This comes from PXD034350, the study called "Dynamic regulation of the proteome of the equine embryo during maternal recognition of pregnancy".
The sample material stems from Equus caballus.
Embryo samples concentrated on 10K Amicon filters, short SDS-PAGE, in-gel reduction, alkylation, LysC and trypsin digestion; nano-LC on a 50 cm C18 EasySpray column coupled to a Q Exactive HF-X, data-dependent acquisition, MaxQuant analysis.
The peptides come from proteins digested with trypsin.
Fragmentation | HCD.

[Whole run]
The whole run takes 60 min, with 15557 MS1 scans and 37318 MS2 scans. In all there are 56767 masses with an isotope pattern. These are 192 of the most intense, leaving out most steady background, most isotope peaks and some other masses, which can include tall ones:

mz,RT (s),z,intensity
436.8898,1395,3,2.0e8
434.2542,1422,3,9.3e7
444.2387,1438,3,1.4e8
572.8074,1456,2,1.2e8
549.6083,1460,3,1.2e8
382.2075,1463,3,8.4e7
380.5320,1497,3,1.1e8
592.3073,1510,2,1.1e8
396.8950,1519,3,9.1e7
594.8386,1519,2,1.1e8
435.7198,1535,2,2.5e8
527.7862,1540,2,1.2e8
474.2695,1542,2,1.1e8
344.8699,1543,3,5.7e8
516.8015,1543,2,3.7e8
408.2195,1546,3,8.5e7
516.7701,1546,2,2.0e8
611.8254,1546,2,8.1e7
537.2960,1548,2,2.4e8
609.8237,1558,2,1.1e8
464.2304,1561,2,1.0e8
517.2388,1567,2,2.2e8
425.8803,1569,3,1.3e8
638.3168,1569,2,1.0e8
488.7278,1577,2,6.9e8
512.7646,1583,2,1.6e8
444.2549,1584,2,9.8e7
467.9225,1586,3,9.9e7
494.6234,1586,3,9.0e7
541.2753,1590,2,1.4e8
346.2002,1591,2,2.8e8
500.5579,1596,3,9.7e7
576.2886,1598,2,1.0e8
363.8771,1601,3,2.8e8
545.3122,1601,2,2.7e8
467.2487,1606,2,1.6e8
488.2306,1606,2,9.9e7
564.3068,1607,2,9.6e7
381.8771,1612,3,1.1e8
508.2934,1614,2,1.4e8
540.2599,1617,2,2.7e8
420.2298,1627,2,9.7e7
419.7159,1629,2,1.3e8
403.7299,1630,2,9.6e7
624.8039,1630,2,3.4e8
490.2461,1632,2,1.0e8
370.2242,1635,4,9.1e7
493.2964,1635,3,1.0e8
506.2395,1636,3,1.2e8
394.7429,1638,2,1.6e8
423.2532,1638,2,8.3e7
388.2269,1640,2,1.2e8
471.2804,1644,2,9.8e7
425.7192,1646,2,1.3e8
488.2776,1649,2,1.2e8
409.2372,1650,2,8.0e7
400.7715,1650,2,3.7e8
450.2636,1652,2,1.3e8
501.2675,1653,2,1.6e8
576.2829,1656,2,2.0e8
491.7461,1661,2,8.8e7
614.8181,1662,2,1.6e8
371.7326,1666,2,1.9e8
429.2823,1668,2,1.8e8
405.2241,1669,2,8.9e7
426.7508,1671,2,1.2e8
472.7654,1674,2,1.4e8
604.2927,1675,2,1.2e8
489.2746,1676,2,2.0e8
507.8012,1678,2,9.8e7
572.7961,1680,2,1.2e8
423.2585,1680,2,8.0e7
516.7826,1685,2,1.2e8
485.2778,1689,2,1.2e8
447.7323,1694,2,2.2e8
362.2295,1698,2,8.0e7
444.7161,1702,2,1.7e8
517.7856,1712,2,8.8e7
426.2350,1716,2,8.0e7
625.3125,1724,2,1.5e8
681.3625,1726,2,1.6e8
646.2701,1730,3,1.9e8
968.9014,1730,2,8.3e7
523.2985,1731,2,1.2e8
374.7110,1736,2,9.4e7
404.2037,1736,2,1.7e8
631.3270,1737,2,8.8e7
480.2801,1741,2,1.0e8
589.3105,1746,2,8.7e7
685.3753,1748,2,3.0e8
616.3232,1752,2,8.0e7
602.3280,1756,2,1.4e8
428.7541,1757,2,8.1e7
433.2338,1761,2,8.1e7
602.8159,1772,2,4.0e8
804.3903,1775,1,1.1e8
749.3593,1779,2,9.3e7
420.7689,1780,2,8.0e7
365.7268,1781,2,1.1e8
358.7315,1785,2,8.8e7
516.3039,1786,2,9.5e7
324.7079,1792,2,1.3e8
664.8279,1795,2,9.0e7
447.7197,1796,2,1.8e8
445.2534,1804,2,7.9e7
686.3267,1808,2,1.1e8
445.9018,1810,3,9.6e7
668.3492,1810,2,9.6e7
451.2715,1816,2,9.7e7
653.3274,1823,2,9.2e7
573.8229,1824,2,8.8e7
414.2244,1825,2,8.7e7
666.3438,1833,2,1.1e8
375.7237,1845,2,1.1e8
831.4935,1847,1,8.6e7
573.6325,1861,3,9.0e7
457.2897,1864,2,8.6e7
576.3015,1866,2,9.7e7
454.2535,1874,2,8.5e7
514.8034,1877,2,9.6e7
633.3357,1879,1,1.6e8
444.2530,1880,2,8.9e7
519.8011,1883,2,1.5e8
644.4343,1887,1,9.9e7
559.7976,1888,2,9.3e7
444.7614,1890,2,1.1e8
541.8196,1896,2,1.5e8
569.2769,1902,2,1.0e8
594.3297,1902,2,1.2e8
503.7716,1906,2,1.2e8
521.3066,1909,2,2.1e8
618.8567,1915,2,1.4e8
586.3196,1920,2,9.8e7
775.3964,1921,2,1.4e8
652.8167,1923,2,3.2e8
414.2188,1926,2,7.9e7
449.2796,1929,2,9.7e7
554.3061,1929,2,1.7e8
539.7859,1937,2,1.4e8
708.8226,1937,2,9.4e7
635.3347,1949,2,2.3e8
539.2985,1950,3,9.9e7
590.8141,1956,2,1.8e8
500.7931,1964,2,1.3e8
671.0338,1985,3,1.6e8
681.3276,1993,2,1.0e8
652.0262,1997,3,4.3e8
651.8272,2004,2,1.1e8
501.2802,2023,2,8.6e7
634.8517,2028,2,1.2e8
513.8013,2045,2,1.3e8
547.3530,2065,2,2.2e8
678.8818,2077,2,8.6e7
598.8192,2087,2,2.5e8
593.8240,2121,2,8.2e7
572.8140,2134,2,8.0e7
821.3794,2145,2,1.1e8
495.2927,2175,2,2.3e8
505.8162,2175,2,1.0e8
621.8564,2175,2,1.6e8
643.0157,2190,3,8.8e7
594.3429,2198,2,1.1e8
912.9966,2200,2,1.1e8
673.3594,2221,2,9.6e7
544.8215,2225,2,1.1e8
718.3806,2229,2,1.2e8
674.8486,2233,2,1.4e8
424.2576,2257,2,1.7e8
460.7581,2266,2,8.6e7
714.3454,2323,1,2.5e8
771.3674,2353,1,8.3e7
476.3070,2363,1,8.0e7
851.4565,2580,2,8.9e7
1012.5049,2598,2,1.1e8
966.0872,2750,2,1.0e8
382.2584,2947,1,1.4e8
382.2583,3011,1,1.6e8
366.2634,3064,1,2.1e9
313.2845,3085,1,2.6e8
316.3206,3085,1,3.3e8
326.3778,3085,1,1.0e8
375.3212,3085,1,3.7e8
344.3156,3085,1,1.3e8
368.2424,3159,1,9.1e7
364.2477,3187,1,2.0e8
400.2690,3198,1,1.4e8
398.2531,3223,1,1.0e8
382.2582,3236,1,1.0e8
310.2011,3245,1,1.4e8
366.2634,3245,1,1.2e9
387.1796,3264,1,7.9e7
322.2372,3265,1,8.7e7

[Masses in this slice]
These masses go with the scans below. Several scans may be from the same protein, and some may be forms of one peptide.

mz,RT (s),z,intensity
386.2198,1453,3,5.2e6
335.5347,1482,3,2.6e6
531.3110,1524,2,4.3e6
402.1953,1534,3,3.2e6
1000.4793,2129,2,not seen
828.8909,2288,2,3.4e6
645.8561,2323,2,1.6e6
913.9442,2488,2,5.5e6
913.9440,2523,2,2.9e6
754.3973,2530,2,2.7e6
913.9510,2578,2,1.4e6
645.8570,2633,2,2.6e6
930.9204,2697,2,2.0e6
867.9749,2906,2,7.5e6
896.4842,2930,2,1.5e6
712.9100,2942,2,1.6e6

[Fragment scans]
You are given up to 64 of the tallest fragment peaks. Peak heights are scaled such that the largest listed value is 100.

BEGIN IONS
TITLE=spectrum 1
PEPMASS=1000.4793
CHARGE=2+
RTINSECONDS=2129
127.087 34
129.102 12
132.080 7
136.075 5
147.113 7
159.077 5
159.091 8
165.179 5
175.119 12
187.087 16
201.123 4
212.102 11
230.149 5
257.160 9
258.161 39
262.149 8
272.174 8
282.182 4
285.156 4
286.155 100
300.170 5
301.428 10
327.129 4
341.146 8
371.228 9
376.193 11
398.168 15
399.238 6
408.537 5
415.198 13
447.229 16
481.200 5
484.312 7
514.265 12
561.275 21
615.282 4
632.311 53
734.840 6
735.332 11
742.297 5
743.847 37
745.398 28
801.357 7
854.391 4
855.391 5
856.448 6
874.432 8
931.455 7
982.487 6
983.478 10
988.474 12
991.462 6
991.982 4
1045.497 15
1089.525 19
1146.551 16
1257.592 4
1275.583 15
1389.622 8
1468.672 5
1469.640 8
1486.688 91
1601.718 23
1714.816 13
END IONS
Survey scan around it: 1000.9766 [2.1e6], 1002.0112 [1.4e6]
Best hit: VWLDPNETNE[+57.0215]IANANSR (55%) / VWLDPNE[+57.0215]TNEIANANSR (20%)
The peaks do not settle the modification site.
Source protein: Ribosomal protein L19 (RPL19, A0A9L0T8M5), if the peptide is right
Fragment annotation (top candidate):
Imm-W: 159.091
y1: 175.119
int. PN: 212.102
a2: 258.161
y2: 262.149
int. WL-CO: 272.174
b2: 286.155
int. WL: 300.170
int. DPN: 327.129
int. PNE: 341.146
y3: 376.193
b3: 399.238
int. WLD: 415.198
y4: 447.229
b4: 514.265
y5: 561.275
y6-NH3: 615.282
y6: 632.311
y13-H2O++: 734.840
y13-NH3++: 735.332
int. PNETNE[+57.0215]: 742.297
y13++: 743.847
y7: 745.398
y14++: 801.357
b7: 854.391
y8: 931.455
precursor-H2O++: 991.462
precursor-NH3++: 991.982
y9: 1045.497
y10: 1146.551
y11-H2O: 1257.592
y11: 1275.583
y12: 1389.622
y13-H2O: 1468.672
y13-NH3: 1469.640
y13: 1486.688
y14: 1601.718
y15: 1714.816

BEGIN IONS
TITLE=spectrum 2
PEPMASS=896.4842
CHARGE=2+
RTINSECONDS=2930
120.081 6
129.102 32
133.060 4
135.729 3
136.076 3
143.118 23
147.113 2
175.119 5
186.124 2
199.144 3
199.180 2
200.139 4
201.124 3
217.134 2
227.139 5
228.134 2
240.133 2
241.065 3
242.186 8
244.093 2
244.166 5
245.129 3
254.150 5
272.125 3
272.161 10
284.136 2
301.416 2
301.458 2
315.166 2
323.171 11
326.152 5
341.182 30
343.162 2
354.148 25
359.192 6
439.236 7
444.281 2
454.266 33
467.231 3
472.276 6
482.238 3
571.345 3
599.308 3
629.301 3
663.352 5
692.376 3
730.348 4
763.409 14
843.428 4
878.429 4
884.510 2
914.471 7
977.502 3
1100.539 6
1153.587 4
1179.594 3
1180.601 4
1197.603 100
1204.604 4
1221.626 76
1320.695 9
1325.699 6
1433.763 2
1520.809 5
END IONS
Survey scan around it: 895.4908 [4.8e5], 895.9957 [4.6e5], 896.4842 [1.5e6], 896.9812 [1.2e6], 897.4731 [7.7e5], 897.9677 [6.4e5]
Best hit: [+57.0215]-LTSLVPFVDAFQLER (70%)
Source protein: Eukaryotic translation initiation factor 3 subunit A (EIF3A, A0A9L0TM71), if the peptide is right
Fragment annotation:
Imm-F: 120.081
a1: 143.118
y1: 175.119
int. SL: 201.124
int. PF-CO: 217.134
a2: 244.166
int. PF: 245.129
b2-H2O: 254.150
b2: 272.161
b3-H2O: 341.182
b3: 359.192
a4: 444.281
b4-H2O: 454.266
b4: 472.276
b5: 571.345
y5: 692.376
y6: 763.409
y7: 878.429
y8: 977.502
y10-NH3: 1204.604
y10: 1221.626
y11: 1320.695
y13: 1520.809

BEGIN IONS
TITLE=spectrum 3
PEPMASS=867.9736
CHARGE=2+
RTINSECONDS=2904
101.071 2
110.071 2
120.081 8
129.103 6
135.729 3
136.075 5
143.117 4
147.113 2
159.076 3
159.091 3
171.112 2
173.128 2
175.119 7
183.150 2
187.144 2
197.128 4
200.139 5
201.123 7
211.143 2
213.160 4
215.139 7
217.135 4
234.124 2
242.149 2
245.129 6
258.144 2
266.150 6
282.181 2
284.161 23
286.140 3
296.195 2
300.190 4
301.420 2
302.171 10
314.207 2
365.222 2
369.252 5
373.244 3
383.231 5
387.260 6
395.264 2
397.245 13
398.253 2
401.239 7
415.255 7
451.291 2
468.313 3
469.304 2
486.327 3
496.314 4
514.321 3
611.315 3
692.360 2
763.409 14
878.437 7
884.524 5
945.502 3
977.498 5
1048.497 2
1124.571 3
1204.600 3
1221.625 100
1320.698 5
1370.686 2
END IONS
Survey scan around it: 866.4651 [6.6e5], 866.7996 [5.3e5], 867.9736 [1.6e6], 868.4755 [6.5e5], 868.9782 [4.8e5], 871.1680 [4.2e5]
Best hit: LTSLVPFVDAFQLER (99%)
Source protein: Eukaryotic translation initiation factor 3 subunit A (EIF3A, A0A9L0TM71)
Fragment annotation:
Imm-Q: 101.071
Imm-F: 120.081
int. SL-CO: 173.128
y1: 175.119
a2: 187.144
b2-H2O: 197.128
int. SL: 201.123
int. LV: 213.160
b2: 215.139
int. PF-CO: 217.135
int. QL: 242.149
int. PF: 245.129
int. SLV-H2O: 282.181
b3-H2O: 284.161
int. VDA: 286.140
int. SLV: 300.190
b3: 302.171
a4: 387.260
b4-H2O: 397.245
int. TSLV: 401.239
b4: 415.255
a5: 486.327
b5-H2O: 496.314
b5: 514.321
y10++: 611.315
y6: 763.409
y7: 878.437
y8: 977.498
y9: 1124.571
y10-NH3: 1204.600
y10: 1221.625
y11: 1320.698

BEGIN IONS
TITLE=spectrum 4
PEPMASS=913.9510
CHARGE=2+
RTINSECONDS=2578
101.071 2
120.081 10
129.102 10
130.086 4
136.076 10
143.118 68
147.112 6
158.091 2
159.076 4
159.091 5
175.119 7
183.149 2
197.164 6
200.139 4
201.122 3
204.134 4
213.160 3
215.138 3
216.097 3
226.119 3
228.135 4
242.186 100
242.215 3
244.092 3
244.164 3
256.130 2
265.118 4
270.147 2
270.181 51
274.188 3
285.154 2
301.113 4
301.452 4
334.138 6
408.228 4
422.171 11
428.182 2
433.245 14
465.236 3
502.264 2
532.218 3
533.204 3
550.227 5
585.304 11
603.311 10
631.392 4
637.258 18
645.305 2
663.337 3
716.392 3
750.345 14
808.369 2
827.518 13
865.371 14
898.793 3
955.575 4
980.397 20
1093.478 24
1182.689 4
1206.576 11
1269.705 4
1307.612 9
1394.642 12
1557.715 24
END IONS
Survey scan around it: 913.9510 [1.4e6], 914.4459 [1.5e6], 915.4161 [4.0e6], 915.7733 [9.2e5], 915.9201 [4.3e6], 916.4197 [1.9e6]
Best hit: [+57.0215]-LVYSTLIDDLSQC[+57.0215]DK (65%)
Source protein: Uncharacterized protein (A0A9L0S3A6), if the peptide is right
Fragment annotation:
Imm-Q: 101.071
y1-H2O: 129.102
y1-NH3: 130.086
Imm-Y: 136.076
a1: 143.118
y1: 147.112
int. LS: 201.122
int. TL: 215.138
int. SQ: 216.097
a2: 242.186
b2: 270.181
y3: 422.171
b3: 433.245
int. YSTL: 465.236
b4-H2O: 502.264
y4-H2O: 532.218
y4-NH3: 533.204
y4: 550.227
b5-H2O: 603.311
y5: 637.258
y11-H2O++: 645.305
b6-H2O: 716.392
y6: 750.345
y7: 865.371
y8: 980.397
y9: 1093.478
y10: 1206.576
y11: 1307.612
y12: 1394.642
y13: 1557.715

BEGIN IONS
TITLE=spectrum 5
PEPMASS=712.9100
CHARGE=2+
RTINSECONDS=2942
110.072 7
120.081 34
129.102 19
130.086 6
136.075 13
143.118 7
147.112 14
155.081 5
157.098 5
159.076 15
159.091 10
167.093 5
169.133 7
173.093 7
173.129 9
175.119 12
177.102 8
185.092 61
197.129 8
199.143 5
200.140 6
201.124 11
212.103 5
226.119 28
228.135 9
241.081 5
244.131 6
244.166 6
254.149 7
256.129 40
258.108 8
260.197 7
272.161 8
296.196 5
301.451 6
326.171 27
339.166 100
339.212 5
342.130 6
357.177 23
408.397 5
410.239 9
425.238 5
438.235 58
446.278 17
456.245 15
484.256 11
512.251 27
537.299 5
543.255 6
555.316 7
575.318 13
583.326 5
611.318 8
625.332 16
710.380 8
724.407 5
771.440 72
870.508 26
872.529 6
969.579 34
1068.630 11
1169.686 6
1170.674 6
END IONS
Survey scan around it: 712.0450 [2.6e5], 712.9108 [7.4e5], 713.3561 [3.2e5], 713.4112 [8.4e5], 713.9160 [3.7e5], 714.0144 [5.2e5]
Best hit: [+42.0106]-AAATVVVPVEWIK (99%)
Source protein: THO complex subunit 2 (THOC2, A0A3Q2GWC8)
Fragment annotation:
y1-H2O: 129.102
y1-NH3: 130.086
y1: 147.112
int. AT-H2O: 155.081
a2: 157.098
Imm-W: 159.091
int. VP-CO: 169.133
int. AT: 173.093
int. TV-CO: 173.129
b2: 185.092
int. VP: 197.129
int. VV: 199.143
int. TV: 201.124
int. AAT-H2O: 226.119
a3: 228.135
int. AAT: 244.131
int. ATV-H2O: 254.149
b3: 256.129
y2: 260.197
int. ATV: 272.161
int. VVP: 296.196
int. PVE: 326.171
b4-H2O: 339.166
b4: 357.177
int. VPVE: 425.238
b5-H2O: 438.235
y3: 446.278
b5: 456.245
int. PVEW: 512.251
b6-H2O: 537.299
b6: 555.316
y4: 575.318
int. PVEWI: 625.332
y6: 771.440
y7: 870.508
y8: 969.579
y10: 1169.686

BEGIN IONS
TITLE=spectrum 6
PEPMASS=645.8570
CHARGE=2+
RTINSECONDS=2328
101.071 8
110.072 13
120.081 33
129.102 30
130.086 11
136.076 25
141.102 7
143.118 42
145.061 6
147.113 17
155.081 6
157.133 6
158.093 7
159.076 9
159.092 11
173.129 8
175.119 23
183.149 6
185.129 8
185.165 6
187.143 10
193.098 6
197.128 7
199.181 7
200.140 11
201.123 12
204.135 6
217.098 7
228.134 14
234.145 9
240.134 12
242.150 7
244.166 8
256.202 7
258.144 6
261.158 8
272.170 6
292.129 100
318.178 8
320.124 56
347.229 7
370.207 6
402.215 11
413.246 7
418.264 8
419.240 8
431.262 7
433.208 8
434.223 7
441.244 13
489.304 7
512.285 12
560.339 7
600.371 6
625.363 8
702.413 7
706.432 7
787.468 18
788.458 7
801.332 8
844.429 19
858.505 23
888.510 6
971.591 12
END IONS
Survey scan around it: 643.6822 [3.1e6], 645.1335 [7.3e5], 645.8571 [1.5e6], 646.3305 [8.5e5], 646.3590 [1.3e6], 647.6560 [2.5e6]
Best hit: GDFLAGGIAAAISK (99%)
Source protein: ADP/ATP translocase (SLC25A5, F7BIR2)
Fragment annotation:
Imm-F: 120.081
y1-H2O: 129.102
y1-NH3: 130.086
a2: 145.061
y1: 147.113
int. GGI: 228.134
y2: 234.145
int. LAG: 242.150
a3: 292.129
b3: 320.124
y3: 347.229
y4: 418.264
b4: 433.208
y5: 489.304
y6: 560.339
y9: 787.468
y10: 858.505
y11: 971.591

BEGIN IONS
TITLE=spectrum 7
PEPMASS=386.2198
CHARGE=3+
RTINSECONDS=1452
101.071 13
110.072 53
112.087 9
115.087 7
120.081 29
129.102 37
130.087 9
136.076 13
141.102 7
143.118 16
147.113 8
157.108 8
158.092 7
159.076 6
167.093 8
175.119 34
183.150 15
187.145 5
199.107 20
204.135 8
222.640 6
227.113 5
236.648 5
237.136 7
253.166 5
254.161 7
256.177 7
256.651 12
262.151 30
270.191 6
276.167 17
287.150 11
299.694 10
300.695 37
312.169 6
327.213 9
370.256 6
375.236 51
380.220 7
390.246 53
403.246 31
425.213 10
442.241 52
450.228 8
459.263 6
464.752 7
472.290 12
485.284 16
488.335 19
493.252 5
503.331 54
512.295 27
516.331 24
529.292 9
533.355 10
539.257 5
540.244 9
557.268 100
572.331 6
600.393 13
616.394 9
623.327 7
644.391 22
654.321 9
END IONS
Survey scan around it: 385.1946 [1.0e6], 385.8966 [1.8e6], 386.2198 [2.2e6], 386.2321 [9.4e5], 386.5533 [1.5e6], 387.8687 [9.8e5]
Best hit: RLGDDPLSRK (99%)
Source protein: Eukaryotic translation initiation factor 3 subunit A (EIF3A, A0A9L0TM71)
Fragment annotation:
Imm-R-NH3: 112.087
y1-H2O: 129.102
y1-NH3: 130.087
y1: 147.113
b2-NH3: 253.166
b2: 270.191
y5++: 300.695
b3: 327.213
precursor-H2O+++: 380.220
y3: 390.246
b4-NH3: 425.213
b4: 442.241
y4: 503.331
b5-H2O: 539.257
b5-NH3: 540.244
b5: 557.268
b6: 654.321
Further peaks fit a co-eluting peptide: RVFLQHVTR/3 at m/z 385.90, with y1 175.119, b2 256.177, y2 276.167, y3 375.236, b3 403.246, y4 512.295, b4 516.331, b5 644.391

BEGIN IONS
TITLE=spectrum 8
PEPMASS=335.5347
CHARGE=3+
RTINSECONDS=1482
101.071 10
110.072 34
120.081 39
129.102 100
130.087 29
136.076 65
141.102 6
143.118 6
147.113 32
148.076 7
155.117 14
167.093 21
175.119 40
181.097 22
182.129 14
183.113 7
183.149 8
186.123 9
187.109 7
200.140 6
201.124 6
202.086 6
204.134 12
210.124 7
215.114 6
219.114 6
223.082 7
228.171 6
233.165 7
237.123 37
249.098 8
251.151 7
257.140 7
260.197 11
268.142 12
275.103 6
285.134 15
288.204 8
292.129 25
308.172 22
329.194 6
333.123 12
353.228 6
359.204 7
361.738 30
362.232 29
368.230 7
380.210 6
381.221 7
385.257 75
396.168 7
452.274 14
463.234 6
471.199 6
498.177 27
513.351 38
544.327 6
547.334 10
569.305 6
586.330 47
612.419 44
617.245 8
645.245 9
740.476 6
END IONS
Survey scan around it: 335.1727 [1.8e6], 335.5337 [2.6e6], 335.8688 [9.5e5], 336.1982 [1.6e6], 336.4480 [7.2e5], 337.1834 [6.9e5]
Best hit: TYQVKPIR (99%)
Source protein: Methionine aminopeptidase 2 (METAP2, A0A3Q2HPK6)
Fragment annotation:
Imm-Q: 101.071
Imm-Y: 136.076
y1: 175.119
a2: 237.123
y2: 288.204
b6++: 359.204
y6-NH3++: 362.232
y3-NH3: 368.230
y3: 385.257
y7++: 452.274
y4: 513.351
y5: 612.419
y6: 740.476

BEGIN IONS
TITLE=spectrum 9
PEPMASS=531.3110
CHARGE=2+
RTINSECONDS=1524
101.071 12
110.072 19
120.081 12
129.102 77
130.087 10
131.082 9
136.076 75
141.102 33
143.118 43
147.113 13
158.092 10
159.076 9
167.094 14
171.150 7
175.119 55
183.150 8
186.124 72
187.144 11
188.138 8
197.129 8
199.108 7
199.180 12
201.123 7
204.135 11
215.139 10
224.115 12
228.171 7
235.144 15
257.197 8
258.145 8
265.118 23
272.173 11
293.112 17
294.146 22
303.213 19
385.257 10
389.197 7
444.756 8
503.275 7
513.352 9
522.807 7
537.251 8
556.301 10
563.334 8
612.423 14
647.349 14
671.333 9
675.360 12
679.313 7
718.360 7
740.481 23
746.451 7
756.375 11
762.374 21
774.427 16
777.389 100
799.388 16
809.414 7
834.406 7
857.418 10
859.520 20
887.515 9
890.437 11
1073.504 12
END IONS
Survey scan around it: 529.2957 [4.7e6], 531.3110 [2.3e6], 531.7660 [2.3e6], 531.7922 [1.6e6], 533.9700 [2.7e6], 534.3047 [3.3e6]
Relative to scan 8, the neutral mass is about 57.03 Da heavier. The peaks in common include that scan's y1, y3, y4, y5 and y6.
Best hit: [+57.0215]-TYQVKPIR (75%)
Source protein: Methionine aminopeptidase 2 (METAP2, A0A3Q2HPK6), if the peptide is right
Fragment annotation:
Imm-Q: 101.071
a1: 131.082
Imm-Y: 136.076
y1-NH3: 158.092
b1: 159.076
y1: 175.119
a2: 294.146
y3: 385.257
y4: 513.352
y5: 612.423
y6: 740.481
b6: 774.427
b7: 887.515

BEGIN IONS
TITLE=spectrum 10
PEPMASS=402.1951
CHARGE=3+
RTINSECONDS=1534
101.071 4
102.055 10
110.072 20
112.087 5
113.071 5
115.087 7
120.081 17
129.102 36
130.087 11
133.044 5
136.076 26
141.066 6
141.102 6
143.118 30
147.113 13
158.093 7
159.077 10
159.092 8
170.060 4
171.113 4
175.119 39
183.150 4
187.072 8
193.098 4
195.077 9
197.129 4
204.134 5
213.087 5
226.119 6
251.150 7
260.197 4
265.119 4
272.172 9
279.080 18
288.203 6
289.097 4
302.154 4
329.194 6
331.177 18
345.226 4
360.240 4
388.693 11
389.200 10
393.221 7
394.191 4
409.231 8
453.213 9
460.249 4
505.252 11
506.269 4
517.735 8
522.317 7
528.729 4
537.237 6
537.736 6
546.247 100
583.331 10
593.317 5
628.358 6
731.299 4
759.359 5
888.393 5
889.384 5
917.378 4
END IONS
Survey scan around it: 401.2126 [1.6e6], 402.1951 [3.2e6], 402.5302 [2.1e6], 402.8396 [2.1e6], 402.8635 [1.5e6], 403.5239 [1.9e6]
Best hit: IGEEDRGSWR (99%)
Source protein: Eukaryotic translation initiation factor 3 subunit A (EIF3A, A0A9L0TM71)
Fragment annotation:
Imm-E: 102.055
Imm-R-NH3: 112.087
a2: 143.118
y1-NH3: 158.093
int. GE-CO: 159.077
Imm-W: 159.092
b2: 171.113
y1: 175.119
int. GE: 187.072
y5++: 331.177
y6++: 388.693
y7++: 453.213
y4: 505.252
y8++: 517.735
y9-H2O++: 537.237
y9-NH3++: 537.736
y9++: 546.247
y6-NH3: 759.359
y7-NH3: 888.393

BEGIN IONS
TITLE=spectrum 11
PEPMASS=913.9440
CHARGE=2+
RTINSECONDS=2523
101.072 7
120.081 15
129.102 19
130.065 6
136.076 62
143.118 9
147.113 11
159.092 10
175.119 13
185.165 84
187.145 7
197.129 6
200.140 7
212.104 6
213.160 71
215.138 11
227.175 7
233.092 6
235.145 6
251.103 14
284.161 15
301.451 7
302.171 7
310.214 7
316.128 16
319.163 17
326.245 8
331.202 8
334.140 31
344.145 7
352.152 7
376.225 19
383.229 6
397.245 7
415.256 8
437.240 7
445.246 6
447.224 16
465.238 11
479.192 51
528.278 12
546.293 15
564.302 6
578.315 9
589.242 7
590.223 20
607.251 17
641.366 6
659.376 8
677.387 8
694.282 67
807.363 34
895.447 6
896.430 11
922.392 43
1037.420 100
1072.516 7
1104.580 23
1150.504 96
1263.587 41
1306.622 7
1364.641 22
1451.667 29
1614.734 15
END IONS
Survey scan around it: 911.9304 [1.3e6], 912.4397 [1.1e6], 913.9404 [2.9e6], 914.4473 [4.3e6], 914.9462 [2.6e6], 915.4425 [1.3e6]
Best hit: LVYSTLIDDLSQC[+57.0215]D[+57.0215]K (90%)
Source protein: Uncharacterized protein (A0A9L0S3A6)
Fragment annotation:
Imm-Q: 101.072
y1-H2O: 129.102
Imm-Y: 136.076
y1: 147.113
a2: 185.165
int. TL-CO: 187.145
int. TL-H2O: 197.129
b2: 213.160
int. TL: 215.138
int. LI: 227.175
int. YS-H2O: 233.092
int. YS: 251.103
int. STL-H2O: 284.161
int. STL: 302.171
y2: 319.163
int. YST-H2O: 334.140
int. IDD: 344.145
int. YST: 352.152
b3: 376.225
int. STLI: 415.256
b4-H2O: 445.246
int. YSTL: 465.238
y3: 479.192
b5-H2O: 546.293
b5: 564.302
y4-H2O: 589.242
y4-NH3: 590.223
y4: 607.251
b6-H2O: 659.376
b6: 677.387
y5: 694.282
y6: 807.363
y7: 922.392
y8: 1037.420
y9: 1150.504
y10: 1263.587
y11: 1364.641
y12: 1451.667
y13: 1614.734

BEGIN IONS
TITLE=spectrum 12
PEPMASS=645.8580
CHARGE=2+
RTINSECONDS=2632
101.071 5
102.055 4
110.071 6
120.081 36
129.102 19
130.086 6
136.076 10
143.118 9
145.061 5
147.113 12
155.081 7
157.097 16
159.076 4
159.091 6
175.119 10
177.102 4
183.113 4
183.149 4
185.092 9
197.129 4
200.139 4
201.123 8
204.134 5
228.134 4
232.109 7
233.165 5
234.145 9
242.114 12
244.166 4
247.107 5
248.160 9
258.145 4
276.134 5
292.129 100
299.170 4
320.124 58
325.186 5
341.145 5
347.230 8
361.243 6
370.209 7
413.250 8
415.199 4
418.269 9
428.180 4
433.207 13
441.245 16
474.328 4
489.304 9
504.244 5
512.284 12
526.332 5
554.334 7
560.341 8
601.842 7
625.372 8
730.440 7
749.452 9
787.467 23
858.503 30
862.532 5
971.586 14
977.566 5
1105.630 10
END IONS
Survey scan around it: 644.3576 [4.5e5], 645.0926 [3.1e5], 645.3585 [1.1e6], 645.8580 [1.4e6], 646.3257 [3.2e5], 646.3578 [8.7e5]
Same precursor as scan 6, but 5 min later. The peaks in common include scan 6's y2, y3, y4, y5, y6, y9, y10 and y11.
Best hit: GDFLAGGIAAAISK (99%)
Source protein: ADP/ATP translocase (SLC25A5, F7BIR2)
Fragment annotation:
Imm-F: 120.081
y1-H2O: 129.102
y1-NH3: 130.086
a2: 145.061
y1: 147.113
int. IS-H2O: 183.113
int. IS: 201.123
int. GGI: 228.134
y2: 234.145
a3: 292.129
int. LAGG: 299.170
b3: 320.124
y3: 347.230
b4-H2O: 415.199
y4: 418.269
b4: 433.207
y5: 489.304
b5: 504.244
y6: 560.341
y8: 730.440
y9: 787.467
y10: 858.503
y11: 971.586

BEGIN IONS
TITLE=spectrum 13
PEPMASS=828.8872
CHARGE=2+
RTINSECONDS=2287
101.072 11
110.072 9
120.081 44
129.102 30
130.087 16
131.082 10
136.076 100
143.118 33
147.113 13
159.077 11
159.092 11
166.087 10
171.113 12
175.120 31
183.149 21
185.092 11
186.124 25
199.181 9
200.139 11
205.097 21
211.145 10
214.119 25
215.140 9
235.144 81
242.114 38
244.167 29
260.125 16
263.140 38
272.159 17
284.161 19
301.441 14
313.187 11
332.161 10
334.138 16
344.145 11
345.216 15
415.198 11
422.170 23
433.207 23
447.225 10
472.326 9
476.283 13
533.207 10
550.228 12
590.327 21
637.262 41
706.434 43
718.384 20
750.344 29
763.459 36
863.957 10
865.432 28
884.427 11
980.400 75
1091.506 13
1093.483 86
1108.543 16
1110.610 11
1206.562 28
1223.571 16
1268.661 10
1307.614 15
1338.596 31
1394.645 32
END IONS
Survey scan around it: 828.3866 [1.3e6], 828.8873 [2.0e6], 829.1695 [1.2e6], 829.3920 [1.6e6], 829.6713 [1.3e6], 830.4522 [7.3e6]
Against scan 11, this peptide measures about 170.11 Da lighter. Recurring here: scan 11's y1. Moved by the same mass: that scan's y6 to 637.262 (y5 here), y9 to 980.400 (y8 here), y10 to 1093.483 (y9 here).
Best hit: VYSTLIDDLSQC[+57.0215]DK (90%)
Source protein: Uncharacterized protein (A0A9L0S3A6)
Fragment annotation:
Imm-Q: 101.072
y1-H2O: 129.102
y1-NH3: 130.087
Imm-Y: 136.076
y1: 147.113
int. TL: 215.140
a2: 235.144
b2: 263.140
b3-H2O: 332.161
int. IDD: 344.145
y3: 422.170
b4-H2O: 433.207
y4-NH3: 533.207
y4: 550.228
y5: 637.262
y6: 750.344
y8: 980.400
y9: 1093.483
y10: 1206.562
y11: 1307.614
y12: 1394.645

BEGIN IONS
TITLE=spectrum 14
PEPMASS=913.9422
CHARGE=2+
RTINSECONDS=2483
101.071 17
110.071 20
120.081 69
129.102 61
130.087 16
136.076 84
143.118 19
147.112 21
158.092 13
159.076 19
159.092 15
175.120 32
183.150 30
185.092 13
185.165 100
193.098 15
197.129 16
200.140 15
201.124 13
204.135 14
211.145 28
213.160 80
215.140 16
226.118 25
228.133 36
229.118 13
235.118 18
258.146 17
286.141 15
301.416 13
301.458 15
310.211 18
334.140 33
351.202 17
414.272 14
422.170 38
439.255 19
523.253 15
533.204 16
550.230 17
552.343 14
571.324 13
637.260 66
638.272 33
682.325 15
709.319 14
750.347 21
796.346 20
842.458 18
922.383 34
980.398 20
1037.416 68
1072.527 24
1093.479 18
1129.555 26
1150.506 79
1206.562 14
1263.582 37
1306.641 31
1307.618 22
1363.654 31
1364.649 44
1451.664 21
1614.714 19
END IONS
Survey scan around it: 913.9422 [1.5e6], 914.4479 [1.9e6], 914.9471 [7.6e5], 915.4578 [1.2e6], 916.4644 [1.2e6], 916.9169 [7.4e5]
Same precursor as scan 11. A modification may sit on another residue here, which would move the fragments between the two sites. Recurring here: that scan's y1, y7, y8, y9, y10, y11, y12 and y13.
Best hit: LVYSTLIDD[+57.0215]LSQC[+57.0215]DK (85%) / LVYSTLID[+57.0215]DLSQC[+57.0215]DK (5%)
The peaks do not settle the modification site.
Source protein: Uncharacterized protein (A0A9L0S3A6)
Fragment annotation (top candidate):
Imm-Q: 101.071
y1-H2O: 129.102
y1-NH3: 130.087
Imm-Y: 136.076
y1: 147.112
a2: 185.165
int. TL-H2O: 197.129
int. LS: 201.124
b2: 213.160
int. TL: 215.140
int. ID: 229.118
int. D[+57.0215]L-CO: 258.146
int. D[+57.0215]L: 286.141
y3: 422.170
y4-NH3: 533.204
y4: 550.230
y5: 637.260
y6: 750.347
y7: 922.383
y8: 1037.416
y9: 1150.506
y10: 1263.582
y11: 1364.649
y12: 1451.664
y13: 1614.714

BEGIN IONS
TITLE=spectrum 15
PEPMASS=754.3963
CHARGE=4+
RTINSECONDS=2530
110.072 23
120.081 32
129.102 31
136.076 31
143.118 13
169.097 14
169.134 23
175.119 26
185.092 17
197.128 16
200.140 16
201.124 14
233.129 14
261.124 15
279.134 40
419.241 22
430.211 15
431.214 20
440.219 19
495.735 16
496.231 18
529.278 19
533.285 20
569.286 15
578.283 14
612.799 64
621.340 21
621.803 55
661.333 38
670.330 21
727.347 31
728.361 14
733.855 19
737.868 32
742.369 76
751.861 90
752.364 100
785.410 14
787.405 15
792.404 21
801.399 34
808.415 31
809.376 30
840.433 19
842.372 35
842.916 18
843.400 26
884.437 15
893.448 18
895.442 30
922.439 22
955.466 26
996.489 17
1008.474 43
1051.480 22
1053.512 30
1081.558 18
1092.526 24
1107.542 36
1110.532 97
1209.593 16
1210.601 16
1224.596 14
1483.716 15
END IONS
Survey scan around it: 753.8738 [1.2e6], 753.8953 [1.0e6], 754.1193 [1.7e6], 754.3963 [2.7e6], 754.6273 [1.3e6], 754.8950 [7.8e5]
Best hit: no confident match
Several fragments fit a peptide of similar m/z: HQFRPSFPASSPYVTTVGGTSFQNPFR/4 at m/z 753.87, with y1 175.119, y3 419.241, y4 533.285, y6 808.415, y7 895.442, y8 996.489, y9 1053.512, y10 1110.532, y11 1209.593

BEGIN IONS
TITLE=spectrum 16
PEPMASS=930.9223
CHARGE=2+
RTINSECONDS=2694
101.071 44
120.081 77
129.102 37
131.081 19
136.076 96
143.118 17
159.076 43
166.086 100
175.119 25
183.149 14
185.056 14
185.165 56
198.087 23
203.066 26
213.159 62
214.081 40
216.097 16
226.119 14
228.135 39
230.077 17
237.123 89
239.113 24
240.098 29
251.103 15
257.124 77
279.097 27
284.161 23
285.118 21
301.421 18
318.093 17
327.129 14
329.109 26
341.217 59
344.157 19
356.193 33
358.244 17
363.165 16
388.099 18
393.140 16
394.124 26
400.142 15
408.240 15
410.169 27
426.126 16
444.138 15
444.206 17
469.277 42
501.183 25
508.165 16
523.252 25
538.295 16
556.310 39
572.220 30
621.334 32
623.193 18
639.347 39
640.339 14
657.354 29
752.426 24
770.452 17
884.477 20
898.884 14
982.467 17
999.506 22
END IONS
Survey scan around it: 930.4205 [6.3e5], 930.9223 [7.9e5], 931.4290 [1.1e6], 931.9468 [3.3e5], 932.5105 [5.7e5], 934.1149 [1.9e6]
Best hit: IVQQSTLNDYDDSGSAF selected as M+1 (99%)
Source protein: Uncharacterized protein (A0A9L0S3A6)
Fragment annotation:
Imm-Q: 101.071
Imm-F: 120.081
int. SA-CO: 131.081
Imm-Y: 136.076
int. SA: 159.076
y1: 166.086
int. DS-H2O: 185.056
a2: 185.165
int. QS-H2O: 198.087
int. DS: 203.066
b2: 213.159
int. QS: 216.097
int. VQ: 228.135
int. ND: 230.077
y2: 237.123
int. DY-CO: 251.103
int. QQ: 257.124
int. DY: 279.097
int. DDS: 318.093
b3: 341.217
int. QQS: 344.157
int. VQQ: 356.193
y4-H2O: 363.165
int. NDY: 393.140
int. DYD: 394.124
int. TLND: 444.206
b4: 469.277
int. NDYD: 508.165
b5-H2O: 538.295
b5: 556.310
b6-H2O: 639.347
b6-NH3: 640.339
b6: 657.354
b7-H2O: 752.426
b7: 770.452
b8: 884.477
b9-NH3: 982.467
b9: 999.506

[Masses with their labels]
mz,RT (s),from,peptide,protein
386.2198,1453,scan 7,RLGDDPLSRK,EIF3A
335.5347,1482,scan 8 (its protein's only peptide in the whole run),TYQVKPIR,METAP2 (rests on one peptide)
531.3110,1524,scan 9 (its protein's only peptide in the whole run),[+57.0215]-TYQVKPIR (uncertain),"METAP2, if the peptide is right (rests on one peptide)"
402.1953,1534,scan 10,IGEEDRGSWR,EIF3A
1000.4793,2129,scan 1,VWLDPNETNE[+57.0215]IANANSR (uncertain),"RPL19, if the peptide is right"
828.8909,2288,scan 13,VYSTLIDDLSQC[+57.0215]DK,Uncharacterized protein (A0A9L0S3A6)
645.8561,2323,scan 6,GDFLAGGIAAAISK,SLC25A5
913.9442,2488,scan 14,LVYSTLIDD[+57.0215]LSQC[+57.0215]DK (site uncertain),Uncharacterized protein (A0A9L0S3A6)
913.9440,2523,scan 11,LVYSTLIDDLSQC[+57.0215]D[+57.0215]K,Uncharacterized protein (A0A9L0S3A6)
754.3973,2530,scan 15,unlabelled,-
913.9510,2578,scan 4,[+57.0215]-LVYSTLIDDLSQC[+57.0215]DK (uncertain),"Uncharacterized protein (A0A9L0S3A6), if the peptide is right"
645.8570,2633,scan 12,GDFLAGGIAAAISK,SLC25A5
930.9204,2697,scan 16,IVQQSTLNDYDDSGSAF selected as M+1,Uncharacterized protein (A0A9L0S3A6)
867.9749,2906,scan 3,LTSLVPFVDAFQLER,EIF3A
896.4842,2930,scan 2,[+57.0215]-LTSLVPFVDAFQLER (uncertain),"EIF3A, if the peptide is right"
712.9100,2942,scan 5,[+42.0106]-AAATVVVPVEWIK,THOC2

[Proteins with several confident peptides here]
- Scans 3, 7 and 10: 3 peptides of Eukaryotic translation initiation factor 3 subunit A (EIF3A, A0A9L0TM71). These scans cover residues 455-469, 877-886 and 1001-1010 of its 1381 residues. Scan 2 may belong here too.
- Scans 11, 13, 14 and 16: 3 peptides of Uncharacterized protein (A0A9L0S3A6). These scans cover residues 154-168 and 519-535 of its 535 residues. Scan 4 may belong here too.